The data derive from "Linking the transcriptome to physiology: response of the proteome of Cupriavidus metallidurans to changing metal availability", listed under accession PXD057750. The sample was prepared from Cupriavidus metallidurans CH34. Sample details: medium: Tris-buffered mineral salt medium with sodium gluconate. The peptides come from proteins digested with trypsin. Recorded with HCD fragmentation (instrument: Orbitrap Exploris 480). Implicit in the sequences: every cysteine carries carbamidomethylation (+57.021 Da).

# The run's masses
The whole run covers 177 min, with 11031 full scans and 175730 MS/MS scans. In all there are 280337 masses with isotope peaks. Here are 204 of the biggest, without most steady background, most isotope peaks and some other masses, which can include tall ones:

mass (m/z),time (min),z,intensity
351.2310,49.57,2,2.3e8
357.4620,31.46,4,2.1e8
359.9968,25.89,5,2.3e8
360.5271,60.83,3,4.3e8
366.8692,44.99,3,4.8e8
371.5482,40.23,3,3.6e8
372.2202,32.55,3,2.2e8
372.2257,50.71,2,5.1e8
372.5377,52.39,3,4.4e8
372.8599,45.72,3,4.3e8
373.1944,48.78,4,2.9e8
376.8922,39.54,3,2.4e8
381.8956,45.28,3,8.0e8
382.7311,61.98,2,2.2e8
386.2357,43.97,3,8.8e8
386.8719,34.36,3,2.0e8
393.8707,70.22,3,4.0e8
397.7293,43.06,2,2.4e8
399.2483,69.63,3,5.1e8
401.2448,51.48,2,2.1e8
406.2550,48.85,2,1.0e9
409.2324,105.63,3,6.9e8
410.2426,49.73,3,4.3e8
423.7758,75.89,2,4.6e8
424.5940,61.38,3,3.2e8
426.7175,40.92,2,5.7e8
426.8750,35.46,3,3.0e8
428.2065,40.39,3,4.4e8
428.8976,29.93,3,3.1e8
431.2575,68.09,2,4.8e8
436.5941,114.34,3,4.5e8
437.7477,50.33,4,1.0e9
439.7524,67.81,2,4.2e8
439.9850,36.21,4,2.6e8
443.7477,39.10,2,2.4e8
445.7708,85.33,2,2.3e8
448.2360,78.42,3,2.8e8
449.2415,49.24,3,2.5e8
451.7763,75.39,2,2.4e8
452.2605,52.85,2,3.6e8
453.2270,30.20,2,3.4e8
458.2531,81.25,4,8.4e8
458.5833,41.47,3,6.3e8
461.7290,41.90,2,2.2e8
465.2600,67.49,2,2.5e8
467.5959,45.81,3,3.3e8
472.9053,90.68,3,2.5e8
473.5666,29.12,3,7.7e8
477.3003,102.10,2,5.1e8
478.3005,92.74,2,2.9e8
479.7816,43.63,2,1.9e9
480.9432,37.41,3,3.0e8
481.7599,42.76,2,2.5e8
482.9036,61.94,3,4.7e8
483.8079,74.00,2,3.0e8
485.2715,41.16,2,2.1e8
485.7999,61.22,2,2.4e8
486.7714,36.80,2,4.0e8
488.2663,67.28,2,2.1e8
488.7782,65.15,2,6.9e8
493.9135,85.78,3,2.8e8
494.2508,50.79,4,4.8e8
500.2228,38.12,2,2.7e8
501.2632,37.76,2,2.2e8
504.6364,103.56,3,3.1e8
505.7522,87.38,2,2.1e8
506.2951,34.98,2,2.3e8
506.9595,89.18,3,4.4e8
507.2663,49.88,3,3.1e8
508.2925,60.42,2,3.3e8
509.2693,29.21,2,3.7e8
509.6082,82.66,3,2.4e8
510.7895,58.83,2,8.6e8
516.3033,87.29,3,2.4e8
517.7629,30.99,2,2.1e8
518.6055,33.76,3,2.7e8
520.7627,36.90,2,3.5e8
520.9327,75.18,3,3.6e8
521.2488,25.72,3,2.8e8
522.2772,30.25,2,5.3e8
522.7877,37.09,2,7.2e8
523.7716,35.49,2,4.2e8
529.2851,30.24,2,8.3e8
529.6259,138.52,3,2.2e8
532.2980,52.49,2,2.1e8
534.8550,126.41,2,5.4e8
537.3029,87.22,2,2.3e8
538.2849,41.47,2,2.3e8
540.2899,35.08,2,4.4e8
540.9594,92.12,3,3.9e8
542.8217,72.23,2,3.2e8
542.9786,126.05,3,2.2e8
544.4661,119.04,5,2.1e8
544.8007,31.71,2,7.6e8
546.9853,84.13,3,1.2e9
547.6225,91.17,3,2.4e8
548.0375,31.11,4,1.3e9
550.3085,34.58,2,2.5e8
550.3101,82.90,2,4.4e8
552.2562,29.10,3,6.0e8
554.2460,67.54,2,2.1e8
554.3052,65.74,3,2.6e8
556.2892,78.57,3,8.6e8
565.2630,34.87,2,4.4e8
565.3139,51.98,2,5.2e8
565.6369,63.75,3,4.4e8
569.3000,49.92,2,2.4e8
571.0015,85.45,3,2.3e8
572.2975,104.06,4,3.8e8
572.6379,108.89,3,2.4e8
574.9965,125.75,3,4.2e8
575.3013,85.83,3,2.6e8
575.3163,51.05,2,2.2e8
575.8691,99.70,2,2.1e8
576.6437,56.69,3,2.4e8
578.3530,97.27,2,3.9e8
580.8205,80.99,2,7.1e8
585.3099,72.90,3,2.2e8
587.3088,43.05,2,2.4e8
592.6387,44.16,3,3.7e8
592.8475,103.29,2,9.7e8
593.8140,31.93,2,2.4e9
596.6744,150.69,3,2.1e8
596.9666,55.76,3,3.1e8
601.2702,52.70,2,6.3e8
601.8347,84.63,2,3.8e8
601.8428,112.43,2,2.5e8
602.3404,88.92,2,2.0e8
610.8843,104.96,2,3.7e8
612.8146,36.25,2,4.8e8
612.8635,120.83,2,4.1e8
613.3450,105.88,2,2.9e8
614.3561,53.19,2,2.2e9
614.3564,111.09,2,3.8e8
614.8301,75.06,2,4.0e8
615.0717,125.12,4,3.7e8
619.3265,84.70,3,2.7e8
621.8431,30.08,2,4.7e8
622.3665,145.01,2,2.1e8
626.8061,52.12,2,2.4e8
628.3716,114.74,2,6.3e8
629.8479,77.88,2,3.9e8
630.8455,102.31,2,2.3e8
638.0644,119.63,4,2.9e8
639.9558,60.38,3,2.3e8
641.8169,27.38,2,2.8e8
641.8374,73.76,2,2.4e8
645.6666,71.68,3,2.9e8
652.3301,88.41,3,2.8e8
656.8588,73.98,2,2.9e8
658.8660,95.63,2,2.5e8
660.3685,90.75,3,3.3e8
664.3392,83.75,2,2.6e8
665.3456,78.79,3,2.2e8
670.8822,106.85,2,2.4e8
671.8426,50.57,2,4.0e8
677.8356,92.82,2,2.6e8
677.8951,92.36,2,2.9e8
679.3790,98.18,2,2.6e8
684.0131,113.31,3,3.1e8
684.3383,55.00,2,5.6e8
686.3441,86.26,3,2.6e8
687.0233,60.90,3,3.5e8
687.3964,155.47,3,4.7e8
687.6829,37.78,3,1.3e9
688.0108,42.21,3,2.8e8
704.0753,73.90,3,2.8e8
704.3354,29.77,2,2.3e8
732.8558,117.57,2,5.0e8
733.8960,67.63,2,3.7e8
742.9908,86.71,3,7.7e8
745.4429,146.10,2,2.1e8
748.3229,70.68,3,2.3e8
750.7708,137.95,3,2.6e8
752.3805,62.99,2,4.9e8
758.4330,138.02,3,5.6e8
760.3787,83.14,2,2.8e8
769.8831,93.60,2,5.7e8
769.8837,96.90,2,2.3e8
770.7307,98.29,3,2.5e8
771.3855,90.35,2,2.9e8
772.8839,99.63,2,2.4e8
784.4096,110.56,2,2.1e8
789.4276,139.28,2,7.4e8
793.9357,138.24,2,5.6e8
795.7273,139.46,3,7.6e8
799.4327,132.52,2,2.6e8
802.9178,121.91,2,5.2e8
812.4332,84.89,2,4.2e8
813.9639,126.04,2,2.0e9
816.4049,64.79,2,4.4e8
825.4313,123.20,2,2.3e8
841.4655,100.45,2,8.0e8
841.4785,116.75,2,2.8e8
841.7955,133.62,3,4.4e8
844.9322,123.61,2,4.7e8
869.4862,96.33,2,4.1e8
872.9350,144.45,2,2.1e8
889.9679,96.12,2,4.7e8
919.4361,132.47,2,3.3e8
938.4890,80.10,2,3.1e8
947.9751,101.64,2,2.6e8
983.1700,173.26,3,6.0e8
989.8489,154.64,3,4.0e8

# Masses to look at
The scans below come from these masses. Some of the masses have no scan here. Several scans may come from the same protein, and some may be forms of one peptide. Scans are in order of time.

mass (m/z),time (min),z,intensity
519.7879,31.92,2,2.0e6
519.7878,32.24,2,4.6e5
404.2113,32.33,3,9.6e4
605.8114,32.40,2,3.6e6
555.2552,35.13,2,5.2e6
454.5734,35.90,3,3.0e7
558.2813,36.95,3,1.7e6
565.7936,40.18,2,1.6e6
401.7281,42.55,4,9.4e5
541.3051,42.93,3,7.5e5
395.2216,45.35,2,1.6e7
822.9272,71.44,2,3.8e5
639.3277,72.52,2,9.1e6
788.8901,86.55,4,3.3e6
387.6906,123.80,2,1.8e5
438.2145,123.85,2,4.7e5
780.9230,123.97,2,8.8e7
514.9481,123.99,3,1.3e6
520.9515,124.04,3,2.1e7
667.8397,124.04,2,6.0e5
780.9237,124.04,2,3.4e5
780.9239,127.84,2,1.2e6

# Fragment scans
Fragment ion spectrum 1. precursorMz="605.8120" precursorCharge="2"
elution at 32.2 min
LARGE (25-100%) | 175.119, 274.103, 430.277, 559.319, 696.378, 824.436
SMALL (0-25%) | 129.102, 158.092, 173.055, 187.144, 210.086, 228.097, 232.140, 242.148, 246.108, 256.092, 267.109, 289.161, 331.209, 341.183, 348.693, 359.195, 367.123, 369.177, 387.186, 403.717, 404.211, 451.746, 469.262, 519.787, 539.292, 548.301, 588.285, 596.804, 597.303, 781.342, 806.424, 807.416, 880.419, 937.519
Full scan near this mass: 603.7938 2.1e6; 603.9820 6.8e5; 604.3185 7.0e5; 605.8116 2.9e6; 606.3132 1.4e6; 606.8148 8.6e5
Ion assignments:
- y_6, 696.378
- y_7, 824.436
- y_5, 559.319
- b_3, 274.103
- y_4, 430.277
- y_1, 175.119
- b_3-H2O, 256.092
- y_7-NH3, 807.416
- y_6^2, 348.693
- y_7-NH3^2, 404.211
- y_2, 232.140
- y_10^2, 548.301
- y_7-H2O^2, 403.717
- y_3, 331.209
- y_8, 937.519
- precursor-NH3^2, 597.303
- b_4-H2O, 369.177
- y_7-H2O, 806.424
- a_4, 359.195
- a_3, 246.108
- precursor-H2O^2, 596.804
- y_10-H2O^2, 539.292
- y_1-NH3, 158.092
- y_9^2, 519.787
- b_7, 781.342
- y_8^2, 469.262
- int. LQ, 242.148
- b_8, 880.419
- int. HE, 267.109
- b_2, 173.055
- b_4, 387.186
Candidate sequences: {"N[+0.9840]GTLQHEVVGR": 0.99}
Protein: Small ribosomal subunit protein uS5 (rpsE, Q1LI54)

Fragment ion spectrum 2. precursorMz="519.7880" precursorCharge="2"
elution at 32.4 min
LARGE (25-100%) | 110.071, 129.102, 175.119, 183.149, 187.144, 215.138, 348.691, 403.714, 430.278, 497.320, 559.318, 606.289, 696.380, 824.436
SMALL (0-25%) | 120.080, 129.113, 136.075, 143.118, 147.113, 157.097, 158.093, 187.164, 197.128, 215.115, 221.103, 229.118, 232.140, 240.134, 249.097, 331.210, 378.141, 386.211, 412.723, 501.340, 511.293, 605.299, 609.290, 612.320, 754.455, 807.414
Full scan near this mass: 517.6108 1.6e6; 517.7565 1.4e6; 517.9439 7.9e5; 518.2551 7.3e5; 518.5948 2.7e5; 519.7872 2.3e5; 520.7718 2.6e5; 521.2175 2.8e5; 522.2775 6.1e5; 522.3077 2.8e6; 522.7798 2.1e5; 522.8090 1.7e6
Compared with scan 1, the neutral mass is about 172.05 Da lighter. The peaks in common include scan 1's y_1, y_2, y_3, y_4, y_5, y_6, y_6^2 and y_7. Shifted by that mass: that scan's b_4 to 215.138 (b_2 here), b_7 to 609.290 (b_5 here).
Ion assignments:
- a_2, 187.144
- y_6, 696.380
- int. VG-CO, 129.102
- y_5, 559.318
- immonium H, 110.071
- y_7, 824.436
- y_7-H2O^2, 403.714
- y_6^2, 348.691
- y_1, 175.119
- y_4, 430.278
- b_2, 215.138
- y_7-NH3, 807.414
- y_3, 331.210
- y_2, 232.140
- b_2-H2O, 197.128
- y_7^2, 412.723
- y_1-NH3, 158.093
- immonium R, 129.113
- b_5, 609.290
- int. VG, 157.097
- int. EV, 229.118
- y_2-NH3, 215.115
Candidate sequences: {"TLQHEVVGR": 0.99}
Protein: Small ribosomal subunit protein uS5 (rpsE, Q1LI54)

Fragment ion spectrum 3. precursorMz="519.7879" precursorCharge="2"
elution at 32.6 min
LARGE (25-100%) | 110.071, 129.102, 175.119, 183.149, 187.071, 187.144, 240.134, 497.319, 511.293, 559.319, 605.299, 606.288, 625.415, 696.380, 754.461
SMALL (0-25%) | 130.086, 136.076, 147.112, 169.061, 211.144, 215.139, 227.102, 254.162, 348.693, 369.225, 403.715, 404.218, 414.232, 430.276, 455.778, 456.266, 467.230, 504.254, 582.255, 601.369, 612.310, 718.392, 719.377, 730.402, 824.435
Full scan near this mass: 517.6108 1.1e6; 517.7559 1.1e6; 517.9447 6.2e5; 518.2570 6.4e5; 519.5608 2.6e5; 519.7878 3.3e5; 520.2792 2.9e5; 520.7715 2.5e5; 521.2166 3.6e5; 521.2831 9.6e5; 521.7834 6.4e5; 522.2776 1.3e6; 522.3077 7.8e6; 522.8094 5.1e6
The same precursor as scan 2 and at about the same time. Recurring here: scan 2's b_2, y_1, y_4, y_5, y_6, y_6^2 and y_7.
Ion assignments:
- a_2, 187.144
- y_1, 175.119
- y_6, 696.380
- y_5, 559.319
- immonium H, 110.071
- y_6^2, 348.693
- y_4, 430.276
- b_2, 215.139
- b_7^2, 404.218
- y_7, 824.435
- y_7-H2O^2, 403.715
Candidate sequences: {"TLQHEVVGR": 0.99}
Protein: Small ribosomal subunit protein uS5 (rpsE, Q1LI54)

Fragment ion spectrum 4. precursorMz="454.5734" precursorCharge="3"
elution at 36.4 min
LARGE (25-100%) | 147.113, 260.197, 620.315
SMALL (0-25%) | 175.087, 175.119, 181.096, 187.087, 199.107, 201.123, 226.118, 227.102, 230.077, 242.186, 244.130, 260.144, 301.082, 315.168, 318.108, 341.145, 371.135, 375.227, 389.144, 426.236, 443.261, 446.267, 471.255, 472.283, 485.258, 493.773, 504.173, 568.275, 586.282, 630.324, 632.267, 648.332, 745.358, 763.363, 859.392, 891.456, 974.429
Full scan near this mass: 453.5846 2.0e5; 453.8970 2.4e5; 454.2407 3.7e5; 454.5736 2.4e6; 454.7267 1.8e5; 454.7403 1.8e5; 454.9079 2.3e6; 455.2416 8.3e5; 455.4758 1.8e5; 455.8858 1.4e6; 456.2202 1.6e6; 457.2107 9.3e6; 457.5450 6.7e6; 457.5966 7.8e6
Ion assignments: nothing assigned
Candidate sequences: unidentified

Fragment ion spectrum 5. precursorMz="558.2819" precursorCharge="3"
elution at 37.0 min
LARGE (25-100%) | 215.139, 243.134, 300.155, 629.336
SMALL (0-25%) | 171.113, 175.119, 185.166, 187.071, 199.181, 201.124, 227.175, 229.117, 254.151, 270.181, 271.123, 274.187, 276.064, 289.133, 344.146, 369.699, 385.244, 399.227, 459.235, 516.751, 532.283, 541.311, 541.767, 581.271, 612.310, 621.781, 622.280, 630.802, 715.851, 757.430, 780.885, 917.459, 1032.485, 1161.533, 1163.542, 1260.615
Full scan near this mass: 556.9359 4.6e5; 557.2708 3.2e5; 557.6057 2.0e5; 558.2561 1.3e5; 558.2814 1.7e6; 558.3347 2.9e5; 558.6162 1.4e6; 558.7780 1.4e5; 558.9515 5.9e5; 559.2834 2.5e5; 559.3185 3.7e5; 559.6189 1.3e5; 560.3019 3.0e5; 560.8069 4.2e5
Ion assignments:
- y_7, 629.336
- a_2, 215.139
- b_2, 243.134
- b_3, 300.155
- y_12^2, 630.802
- y_1, 175.119
- y_10, 1032.485
- y_11, 1161.533
- y_9, 917.459
- int. GI, 171.113
- int. CK, 289.133
- y_14^2, 715.851
- y_11^2, 581.271
- y_8, 757.430
- int. VE-CO, 201.124
- int. DC, 276.064
- int. VE, 229.117
- y_6, 532.283
- int. VED, 344.146
- int. EG, 187.071
- int. GIV, 270.181
- y_10^2, 516.751
- y_12, 1260.615
- y_9^2, 459.235
- y_7-NH3, 612.310
- y_12-NH3^2, 622.280
Candidate sequences: {"IEGIVEDCKPGAASAR": 0.99}
Protein: Lipoprotein (Rmet_4643, Q1LEC1)

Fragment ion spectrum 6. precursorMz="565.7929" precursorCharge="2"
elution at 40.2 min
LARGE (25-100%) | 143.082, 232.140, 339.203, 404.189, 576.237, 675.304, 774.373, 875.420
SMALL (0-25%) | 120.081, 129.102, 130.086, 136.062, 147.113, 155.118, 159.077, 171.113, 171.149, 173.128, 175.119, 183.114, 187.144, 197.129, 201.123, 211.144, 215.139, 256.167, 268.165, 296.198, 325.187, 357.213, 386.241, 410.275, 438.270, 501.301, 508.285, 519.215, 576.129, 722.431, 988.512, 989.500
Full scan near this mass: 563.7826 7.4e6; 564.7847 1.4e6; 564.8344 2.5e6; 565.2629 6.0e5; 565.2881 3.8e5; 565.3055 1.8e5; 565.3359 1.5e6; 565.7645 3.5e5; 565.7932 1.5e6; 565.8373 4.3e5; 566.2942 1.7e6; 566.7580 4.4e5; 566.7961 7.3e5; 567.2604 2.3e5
Ion assignments:
- y_7, 675.304
- y_6, 576.237
- y_2, 232.140
- y_9, 875.420
- y_8, 774.373
- y_4, 404.189
- b_4-H2O, 339.203
- b_2, 143.082
- y_1, 175.119
- int. LT-H2O, 197.129
- int. TV, 201.123
- b_4, 357.213
- int. TV-CO, 173.128
- b_3, 256.167
- int. LT, 215.139
- int. LT-CO, 187.144
- b_5-H2O, 438.270
- int. TV-H2O, 183.114
- y_5, 519.215
- y_10, 988.512
Candidate sequences: {"AALTVVGDGDGR": 0.99}
Protein: Small ribosomal subunit protein uS5 (rpsE, Q1LI54)

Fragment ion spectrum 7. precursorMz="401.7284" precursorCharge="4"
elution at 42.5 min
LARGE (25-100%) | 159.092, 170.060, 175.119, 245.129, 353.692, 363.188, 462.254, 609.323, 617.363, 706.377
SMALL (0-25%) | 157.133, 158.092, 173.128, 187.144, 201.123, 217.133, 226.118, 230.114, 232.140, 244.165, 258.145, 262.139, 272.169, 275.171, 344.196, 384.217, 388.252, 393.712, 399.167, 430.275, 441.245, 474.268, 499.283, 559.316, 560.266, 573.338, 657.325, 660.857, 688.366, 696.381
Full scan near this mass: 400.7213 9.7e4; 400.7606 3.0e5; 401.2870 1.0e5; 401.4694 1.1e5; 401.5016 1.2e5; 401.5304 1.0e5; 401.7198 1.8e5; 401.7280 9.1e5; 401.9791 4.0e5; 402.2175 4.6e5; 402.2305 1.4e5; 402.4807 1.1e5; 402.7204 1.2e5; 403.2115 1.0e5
Ion assignments:
- b_14-H2O^2, 706.377
- y_1, 175.119
- y_12^2, 660.857
- y_5, 559.316
- y_6, 696.381
- y_4, 430.275
- y_1-NH3, 158.092
- y_2, 232.140
Candidate sequences: {"VALKN[-17.0265]GTLQHEVVGR": 0.30, "VALKNGTLQ[-17.0265]HEVVGR": 0.10}
Protein: Small ribosomal subunit protein uS5 (rpsE, Q1LI54), if the peptide is right

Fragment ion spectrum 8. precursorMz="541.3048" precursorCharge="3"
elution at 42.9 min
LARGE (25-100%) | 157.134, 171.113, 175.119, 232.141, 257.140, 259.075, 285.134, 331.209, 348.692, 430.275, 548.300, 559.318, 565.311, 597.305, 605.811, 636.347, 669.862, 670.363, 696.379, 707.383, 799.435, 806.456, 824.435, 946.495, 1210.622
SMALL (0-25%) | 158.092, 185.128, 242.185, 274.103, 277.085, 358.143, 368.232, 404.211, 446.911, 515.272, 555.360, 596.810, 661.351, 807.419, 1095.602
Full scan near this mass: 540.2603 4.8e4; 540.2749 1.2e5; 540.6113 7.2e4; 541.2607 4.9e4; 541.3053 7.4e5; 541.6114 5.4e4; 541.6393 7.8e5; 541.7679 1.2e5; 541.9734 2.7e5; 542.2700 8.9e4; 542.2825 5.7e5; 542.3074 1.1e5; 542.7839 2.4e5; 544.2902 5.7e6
Against scan 1, the neutral mass is about 411.28 Da heavier. Recurring here: scan 1's y_2, y_3, y_4, y_5, y_6, y_6^2, y_7 and y_10^2.
Ion assignments:
- y_6, 696.379
- y_11^2, 605.811
- y_5, 559.318
- b_2, 171.113
- y_4, 430.275
- y_6^2, 348.692
- int. AL-CO, 157.134
- y_10^2, 548.300
- y_1, 175.119
- y_7, 824.435
- y_12^2 isotope, 670.363
- y_11, 1210.622
- y_12^2, 669.862
- y_2, 232.141
- y_3, 331.209
- y_11-NH3^2, 597.305
- y_12-NH3^2, 661.351
- b_11^2, 596.810
- int. AL, 185.128
- int. LK, 242.185
- y_7-NH3^2, 404.211
- y_7-NH3, 807.419
- y_12^3, 446.911
- y_1-NH3, 158.092
- y_10, 1095.602
- int. N[+0.9840]GT, 274.103
Candidate sequences: {"VALKN[+0.9840]GTLQHEVVGR": 0.99}
Protein: Small ribosomal subunit protein uS5 (rpsE, Q1LI54)

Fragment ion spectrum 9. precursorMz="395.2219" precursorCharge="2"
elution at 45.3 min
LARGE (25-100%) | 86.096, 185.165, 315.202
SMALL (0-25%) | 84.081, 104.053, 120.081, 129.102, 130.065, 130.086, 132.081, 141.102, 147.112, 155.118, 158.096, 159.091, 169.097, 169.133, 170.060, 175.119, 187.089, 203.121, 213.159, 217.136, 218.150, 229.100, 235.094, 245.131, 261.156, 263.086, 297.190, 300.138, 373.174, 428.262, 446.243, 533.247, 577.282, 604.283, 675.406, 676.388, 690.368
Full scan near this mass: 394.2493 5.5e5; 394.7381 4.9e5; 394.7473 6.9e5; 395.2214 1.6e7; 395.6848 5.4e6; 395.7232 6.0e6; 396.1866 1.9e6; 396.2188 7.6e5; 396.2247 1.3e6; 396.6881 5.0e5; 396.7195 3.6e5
Ion assignments:
- y_3, 315.202
- immonium L/I, 86.096
- a_2, 185.165
- y_1, 147.112
- y_5, 577.282
- y_4, 446.243
- b_2, 213.159
- y_6, 690.368
- y_2, 218.150
- int. PA, 169.097
- y_1-H2O, 129.102
- immonium M, 104.053
- int. LM, 245.131
- int. MM, 263.086
- int. PA-CO, 141.102
- y_1-NH3, 130.086
- y_3-H2O, 297.190
- int. LM-CO, 217.136
- int. MM-CO, 235.094
- int. MPA, 300.138
- int. MP, 229.100
- immonium K-NH3, 84.081
Candidate sequences: {"VLMMPAK": 0.99}
Protein: Small ribosomal subunit protein uS5 (rpsE, Q1LI54)

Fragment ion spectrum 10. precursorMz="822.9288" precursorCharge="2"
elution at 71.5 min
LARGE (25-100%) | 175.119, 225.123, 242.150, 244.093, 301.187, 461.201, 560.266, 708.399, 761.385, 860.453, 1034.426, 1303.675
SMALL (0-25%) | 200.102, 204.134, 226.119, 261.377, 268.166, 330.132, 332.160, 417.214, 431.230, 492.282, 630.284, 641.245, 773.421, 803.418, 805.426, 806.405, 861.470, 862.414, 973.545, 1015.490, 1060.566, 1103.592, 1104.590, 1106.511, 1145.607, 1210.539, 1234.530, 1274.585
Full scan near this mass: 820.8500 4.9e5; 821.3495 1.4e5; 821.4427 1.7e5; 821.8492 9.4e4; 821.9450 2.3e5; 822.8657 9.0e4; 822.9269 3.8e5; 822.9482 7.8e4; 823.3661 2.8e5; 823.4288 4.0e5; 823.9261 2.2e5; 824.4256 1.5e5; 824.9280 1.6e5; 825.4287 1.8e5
Ion assignments:
- y_7, 761.385
- y_3, 301.187
- int. PYAE, 461.201
- b_2, 242.150
- y_8, 860.453
- b_2-NH3, 225.123
- int. PYA, 332.160
- y_2, 204.134
- y_11, 1145.607
- int. EEA, 330.132
- int. VPYA, 431.230
- y_9, 973.545
Candidate sequences: {"LQEEATIVPYAEPGK": 0.99}
Protein: Lipoprotein (Rmet_4643, Q1LEC1)

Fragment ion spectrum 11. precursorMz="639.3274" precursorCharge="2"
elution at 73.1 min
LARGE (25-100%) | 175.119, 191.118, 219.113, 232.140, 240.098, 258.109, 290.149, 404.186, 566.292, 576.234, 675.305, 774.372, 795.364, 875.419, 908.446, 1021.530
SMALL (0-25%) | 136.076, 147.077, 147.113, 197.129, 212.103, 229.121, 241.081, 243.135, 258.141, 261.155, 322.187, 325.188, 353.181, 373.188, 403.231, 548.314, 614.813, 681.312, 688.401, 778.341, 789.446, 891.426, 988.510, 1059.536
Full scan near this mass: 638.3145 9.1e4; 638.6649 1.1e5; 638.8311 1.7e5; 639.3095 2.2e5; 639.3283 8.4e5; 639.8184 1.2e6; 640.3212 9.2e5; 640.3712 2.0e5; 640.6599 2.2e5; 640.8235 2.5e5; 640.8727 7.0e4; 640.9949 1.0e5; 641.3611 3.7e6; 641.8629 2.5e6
Compared with scan 6, the neutral mass is about 147.07 Da heavier. Shared peaks include that scan's y_1, y_2, y_4, y_6, y_7, y_8, y_9 and y_10. Moved by the same mass: scan 6's b_2 to 290.149 (b_3 here), b_3 to 403.231 (b_4 here).
Ion assignments:
- b_2, 219.113
- y_9, 875.419
- b_3, 290.149
- y_1, 175.119
- y_7, 675.305
- y_2, 232.140
- y_8, 774.372
- y_6, 576.234
- y_4, 404.186
- a_2, 191.118
- y_11, 1059.536
- y_10, 988.510
- b_4, 403.231
Candidate sequences: {"FAALTVVGDGDGR": 0.99}
Protein: Small ribosomal subunit protein uS5 (rpsE, Q1LI54)

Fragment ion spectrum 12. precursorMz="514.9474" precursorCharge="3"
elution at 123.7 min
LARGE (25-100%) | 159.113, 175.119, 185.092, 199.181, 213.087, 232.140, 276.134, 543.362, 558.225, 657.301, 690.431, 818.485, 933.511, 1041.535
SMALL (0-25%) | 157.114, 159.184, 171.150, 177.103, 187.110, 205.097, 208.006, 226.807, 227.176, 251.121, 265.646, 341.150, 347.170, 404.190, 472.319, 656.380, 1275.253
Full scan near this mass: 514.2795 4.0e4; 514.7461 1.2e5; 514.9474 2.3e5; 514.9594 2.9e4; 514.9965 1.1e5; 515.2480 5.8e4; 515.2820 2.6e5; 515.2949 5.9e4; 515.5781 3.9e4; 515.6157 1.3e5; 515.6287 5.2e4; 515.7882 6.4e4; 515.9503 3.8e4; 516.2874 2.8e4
Relative to scan 11, this peptide measures about 265.18 Da heavier. Shared peaks include scan 11's y_1, y_2 and y_4.
Ion assignments:
- y_6, 558.225
- a_2, 199.181
- y_7, 657.301
- y_2, 232.140
- y_1, 175.119
- int. GFA, 276.134
- y_11, 1041.535
- b_2, 227.176
- y_4, 404.190
- y_3, 347.170
Candidate sequences: {"ILGFAALTVVGD[-18.0106]GDGR": 0.85}
Protein: Small ribosomal subunit protein uS5 (rpsE, Q1LI54)

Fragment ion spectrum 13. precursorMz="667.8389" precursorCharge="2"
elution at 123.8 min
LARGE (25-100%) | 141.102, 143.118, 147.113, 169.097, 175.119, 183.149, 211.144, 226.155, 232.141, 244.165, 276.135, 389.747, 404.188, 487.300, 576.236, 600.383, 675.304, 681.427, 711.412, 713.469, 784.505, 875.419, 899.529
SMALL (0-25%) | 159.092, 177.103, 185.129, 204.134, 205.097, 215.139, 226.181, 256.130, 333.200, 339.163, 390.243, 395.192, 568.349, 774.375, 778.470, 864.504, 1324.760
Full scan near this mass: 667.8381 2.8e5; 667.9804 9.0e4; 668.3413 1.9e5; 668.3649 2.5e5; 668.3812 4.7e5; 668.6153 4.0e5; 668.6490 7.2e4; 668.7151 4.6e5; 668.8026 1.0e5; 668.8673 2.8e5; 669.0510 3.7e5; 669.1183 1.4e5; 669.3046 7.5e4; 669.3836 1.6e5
Compared with scan 11, the neutral mass is about 57.02 Da heavier. Recurring here: that scan's y_1, y_2, y_4, y_6, y_7, y_8 and y_9. Shifted by that mass: scan 11's b_2 to 276.135 (b_3 here).
Ion assignments:
- y_9, 875.419
- b_3, 276.135
- y_2, 232.141
- y_4, 404.188
- y_6, 576.236
- y_7, 675.304
- y_1, 175.119
- b_2, 205.097
- a_2, 177.103
- y_8, 774.375
Candidate sequences: {"GFAALTVVGDGDGR": 0.99}
Protein: Small ribosomal subunit protein uS5 (rpsE, Q1LI54)

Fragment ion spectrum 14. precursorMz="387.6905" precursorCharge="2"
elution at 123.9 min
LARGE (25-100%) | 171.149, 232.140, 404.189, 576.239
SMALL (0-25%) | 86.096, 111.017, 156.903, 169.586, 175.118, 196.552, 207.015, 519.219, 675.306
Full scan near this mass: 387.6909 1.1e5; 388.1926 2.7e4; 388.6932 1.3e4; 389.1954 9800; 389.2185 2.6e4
Relative to scan 6, the neutral mass is about 356.20 Da lighter. Recurring here: scan 6's y_1, y_2, y_4, y_5, y_6 and y_7.
Ion assignments:
- y_6, 576.239
- a_2, 171.149
- y_2, 232.140
- y_4, 404.189
- y_5, 519.219
- y_1, 175.118
- y_7, 675.306
Candidate sequences: {"VVGDGDGR": 0.99}
Protein: Small ribosomal subunit protein uS5 (rpsE, Q1LI54)

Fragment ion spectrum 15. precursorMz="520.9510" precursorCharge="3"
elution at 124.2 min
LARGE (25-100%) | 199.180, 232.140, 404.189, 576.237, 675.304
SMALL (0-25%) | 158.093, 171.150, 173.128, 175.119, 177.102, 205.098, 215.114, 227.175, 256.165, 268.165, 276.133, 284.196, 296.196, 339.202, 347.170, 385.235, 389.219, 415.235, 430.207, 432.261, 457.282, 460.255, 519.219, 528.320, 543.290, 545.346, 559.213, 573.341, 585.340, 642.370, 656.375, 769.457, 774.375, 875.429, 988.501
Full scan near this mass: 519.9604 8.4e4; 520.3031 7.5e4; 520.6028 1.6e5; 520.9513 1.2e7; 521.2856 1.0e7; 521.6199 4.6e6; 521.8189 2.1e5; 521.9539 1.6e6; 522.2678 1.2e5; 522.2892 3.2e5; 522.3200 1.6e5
Against scan 12, this peptide measures about 18.01 Da heavier. The peaks in common include scan 12's b_2, y_1, y_2, y_3 and y_4. Moved by the same mass: that scan's y_6 to 576.237, y_7 to 675.304.
Ion assignments:
- y_6, 576.237
- y_2, 232.140
- y_7, 675.304
- y_4, 404.189
- a_2, 199.180
- y_5, 519.219
- b_6, 573.341
- b_2, 227.175
- int. GFA, 276.133
- y_9, 875.429
- y_3, 347.170
- b_8-H2O, 769.457
- y_8, 774.375
- int. GF, 205.098
- y_6-NH3, 559.213
- a_6, 545.346
- int. LGFA, 389.219
- y_1, 175.119
- y_2-NH3, 215.114
- y_1-NH3, 158.093
- b_3, 284.196
- int. GF-CO, 177.102
- y_10, 988.501
- int. AAL, 256.165
Candidate sequences: {"ILGFAALTVVGDGDGR": 0.99}
Protein: Small ribosomal subunit protein uS5 (rpsE, Q1LI54)

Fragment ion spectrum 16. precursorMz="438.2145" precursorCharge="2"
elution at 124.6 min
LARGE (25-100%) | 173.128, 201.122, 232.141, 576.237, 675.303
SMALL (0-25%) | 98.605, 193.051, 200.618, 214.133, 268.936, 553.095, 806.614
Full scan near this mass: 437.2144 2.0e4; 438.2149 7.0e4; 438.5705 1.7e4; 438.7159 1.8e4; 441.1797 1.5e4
Compared with scan 14, the neutral mass is about 101.05 Da heavier. Shared peaks include scan 14's y_2, y_6 and y_7.
Ion assignments:
- a_2, 173.128
- y_7, 675.303
- y_2, 232.141
- y_6, 576.237
- b_2, 201.122
Candidate sequences: {"TVVGDGDGR": 0.80}
Protein: Small ribosomal subunit protein uS5 (rpsE, Q1LI54), if the peptide is right

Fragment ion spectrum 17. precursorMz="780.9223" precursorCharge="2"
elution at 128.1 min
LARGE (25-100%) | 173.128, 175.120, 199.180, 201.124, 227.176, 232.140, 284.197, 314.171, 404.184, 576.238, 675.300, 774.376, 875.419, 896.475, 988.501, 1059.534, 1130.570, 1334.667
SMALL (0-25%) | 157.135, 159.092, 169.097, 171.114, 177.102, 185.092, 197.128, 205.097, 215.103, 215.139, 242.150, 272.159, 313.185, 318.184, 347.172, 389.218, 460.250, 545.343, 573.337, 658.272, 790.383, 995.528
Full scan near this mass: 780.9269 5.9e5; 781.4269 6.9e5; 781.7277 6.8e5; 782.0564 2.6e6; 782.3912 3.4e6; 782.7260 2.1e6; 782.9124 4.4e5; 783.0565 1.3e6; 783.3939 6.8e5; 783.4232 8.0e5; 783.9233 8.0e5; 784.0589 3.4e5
The same neutral mass as scan 15, in a different charge state, but 4 min later. The peaks in common include that scan's y_2, y_3, y_4, y_6, y_7, y_8, y_9 and y_10.
Ion assignments:
- y_9, 875.419
- y_11, 1059.534
- y_2, 232.140
- y_14, 1334.667
- y_12, 1130.570
- a_2, 199.180
- y_10, 988.501
- y_4, 404.184
- y_7, 675.300
- int. TV-CO, 173.128
- int. TV, 201.124
- y_8, 774.376
- b_3, 284.197
- y_6, 576.238
- y_1, 175.120
- b_2, 227.176
- y_3, 347.172
- int. LGFA, 389.218
- int. GF-CO, 177.102
- y_7-NH3, 658.272
- int. LG, 171.114
- b_6, 573.337
- int. LT-H2O, 197.128
- int. LT, 215.139
- a_6, 545.343
- int. GF, 205.097
Candidate sequences: {"ILGFAALTVVGDGDGR": 0.99}
Protein: Small ribosomal subunit protein uS5 (rpsE, Q1LI54)

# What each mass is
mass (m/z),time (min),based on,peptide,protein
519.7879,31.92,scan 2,TLQHEVVGR,rpsE
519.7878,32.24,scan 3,TLQHEVVGR,rpsE
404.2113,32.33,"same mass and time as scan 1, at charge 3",N[+0.9840]GTLQHEVVGR,rpsE
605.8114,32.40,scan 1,N[+0.9840]GTLQHEVVGR,rpsE
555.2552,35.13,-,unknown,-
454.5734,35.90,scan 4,unknown,-
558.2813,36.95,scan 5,IEGIVEDCKPGAASAR,Lipoprotein (Q1LEC1)
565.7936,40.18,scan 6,AALTVVGDGDGR,rpsE
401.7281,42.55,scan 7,VALKN[-17.0265]GTLQHEVVGR (only a guess),"rpsE, if the peptide is right"
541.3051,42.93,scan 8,VALKN[+0.9840]GTLQHEVVGR,rpsE
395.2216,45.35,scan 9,VLMMPAK,rpsE
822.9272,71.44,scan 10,LQEEATIVPYAEPGK,Lipoprotein (Q1LEC1)
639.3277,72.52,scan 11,FAALTVVGDGDGR,rpsE
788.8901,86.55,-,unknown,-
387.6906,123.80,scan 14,VVGDGDGR,rpsE
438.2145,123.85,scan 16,TVVGDGDGR (uncertain),"rpsE, if the peptide is right"
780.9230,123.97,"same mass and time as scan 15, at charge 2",ILGFAALTVVGDGDGR,rpsE
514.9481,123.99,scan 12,ILGFAALTVVGD[-18.0106]GDGR,rpsE
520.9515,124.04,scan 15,ILGFAALTVVGDGDGR,rpsE
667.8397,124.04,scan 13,GFAALTVVGDGDGR,rpsE
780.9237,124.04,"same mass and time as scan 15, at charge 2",ILGFAALTVVGDGDGR,rpsE
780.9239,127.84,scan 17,ILGFAALTVVGDGDGR,rpsE

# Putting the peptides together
- Scans 1, 2, 3, 6, 8, 9, 11, 12, 13, 14, 15 and 17: 9 peptides of Small ribosomal subunit protein uS5 (rpsE, Q1LI54). These scans cover residues 36-51, 80-94 and 100-106 of its 172 residues. Scans 7 and 16 may belong here too.
- Scans 5 and 10: 2 peptides of Lipoprotein (Rmet_4643, Q1LEC1). These scans cover residues 97-111 and 158-173 of its 174 residues.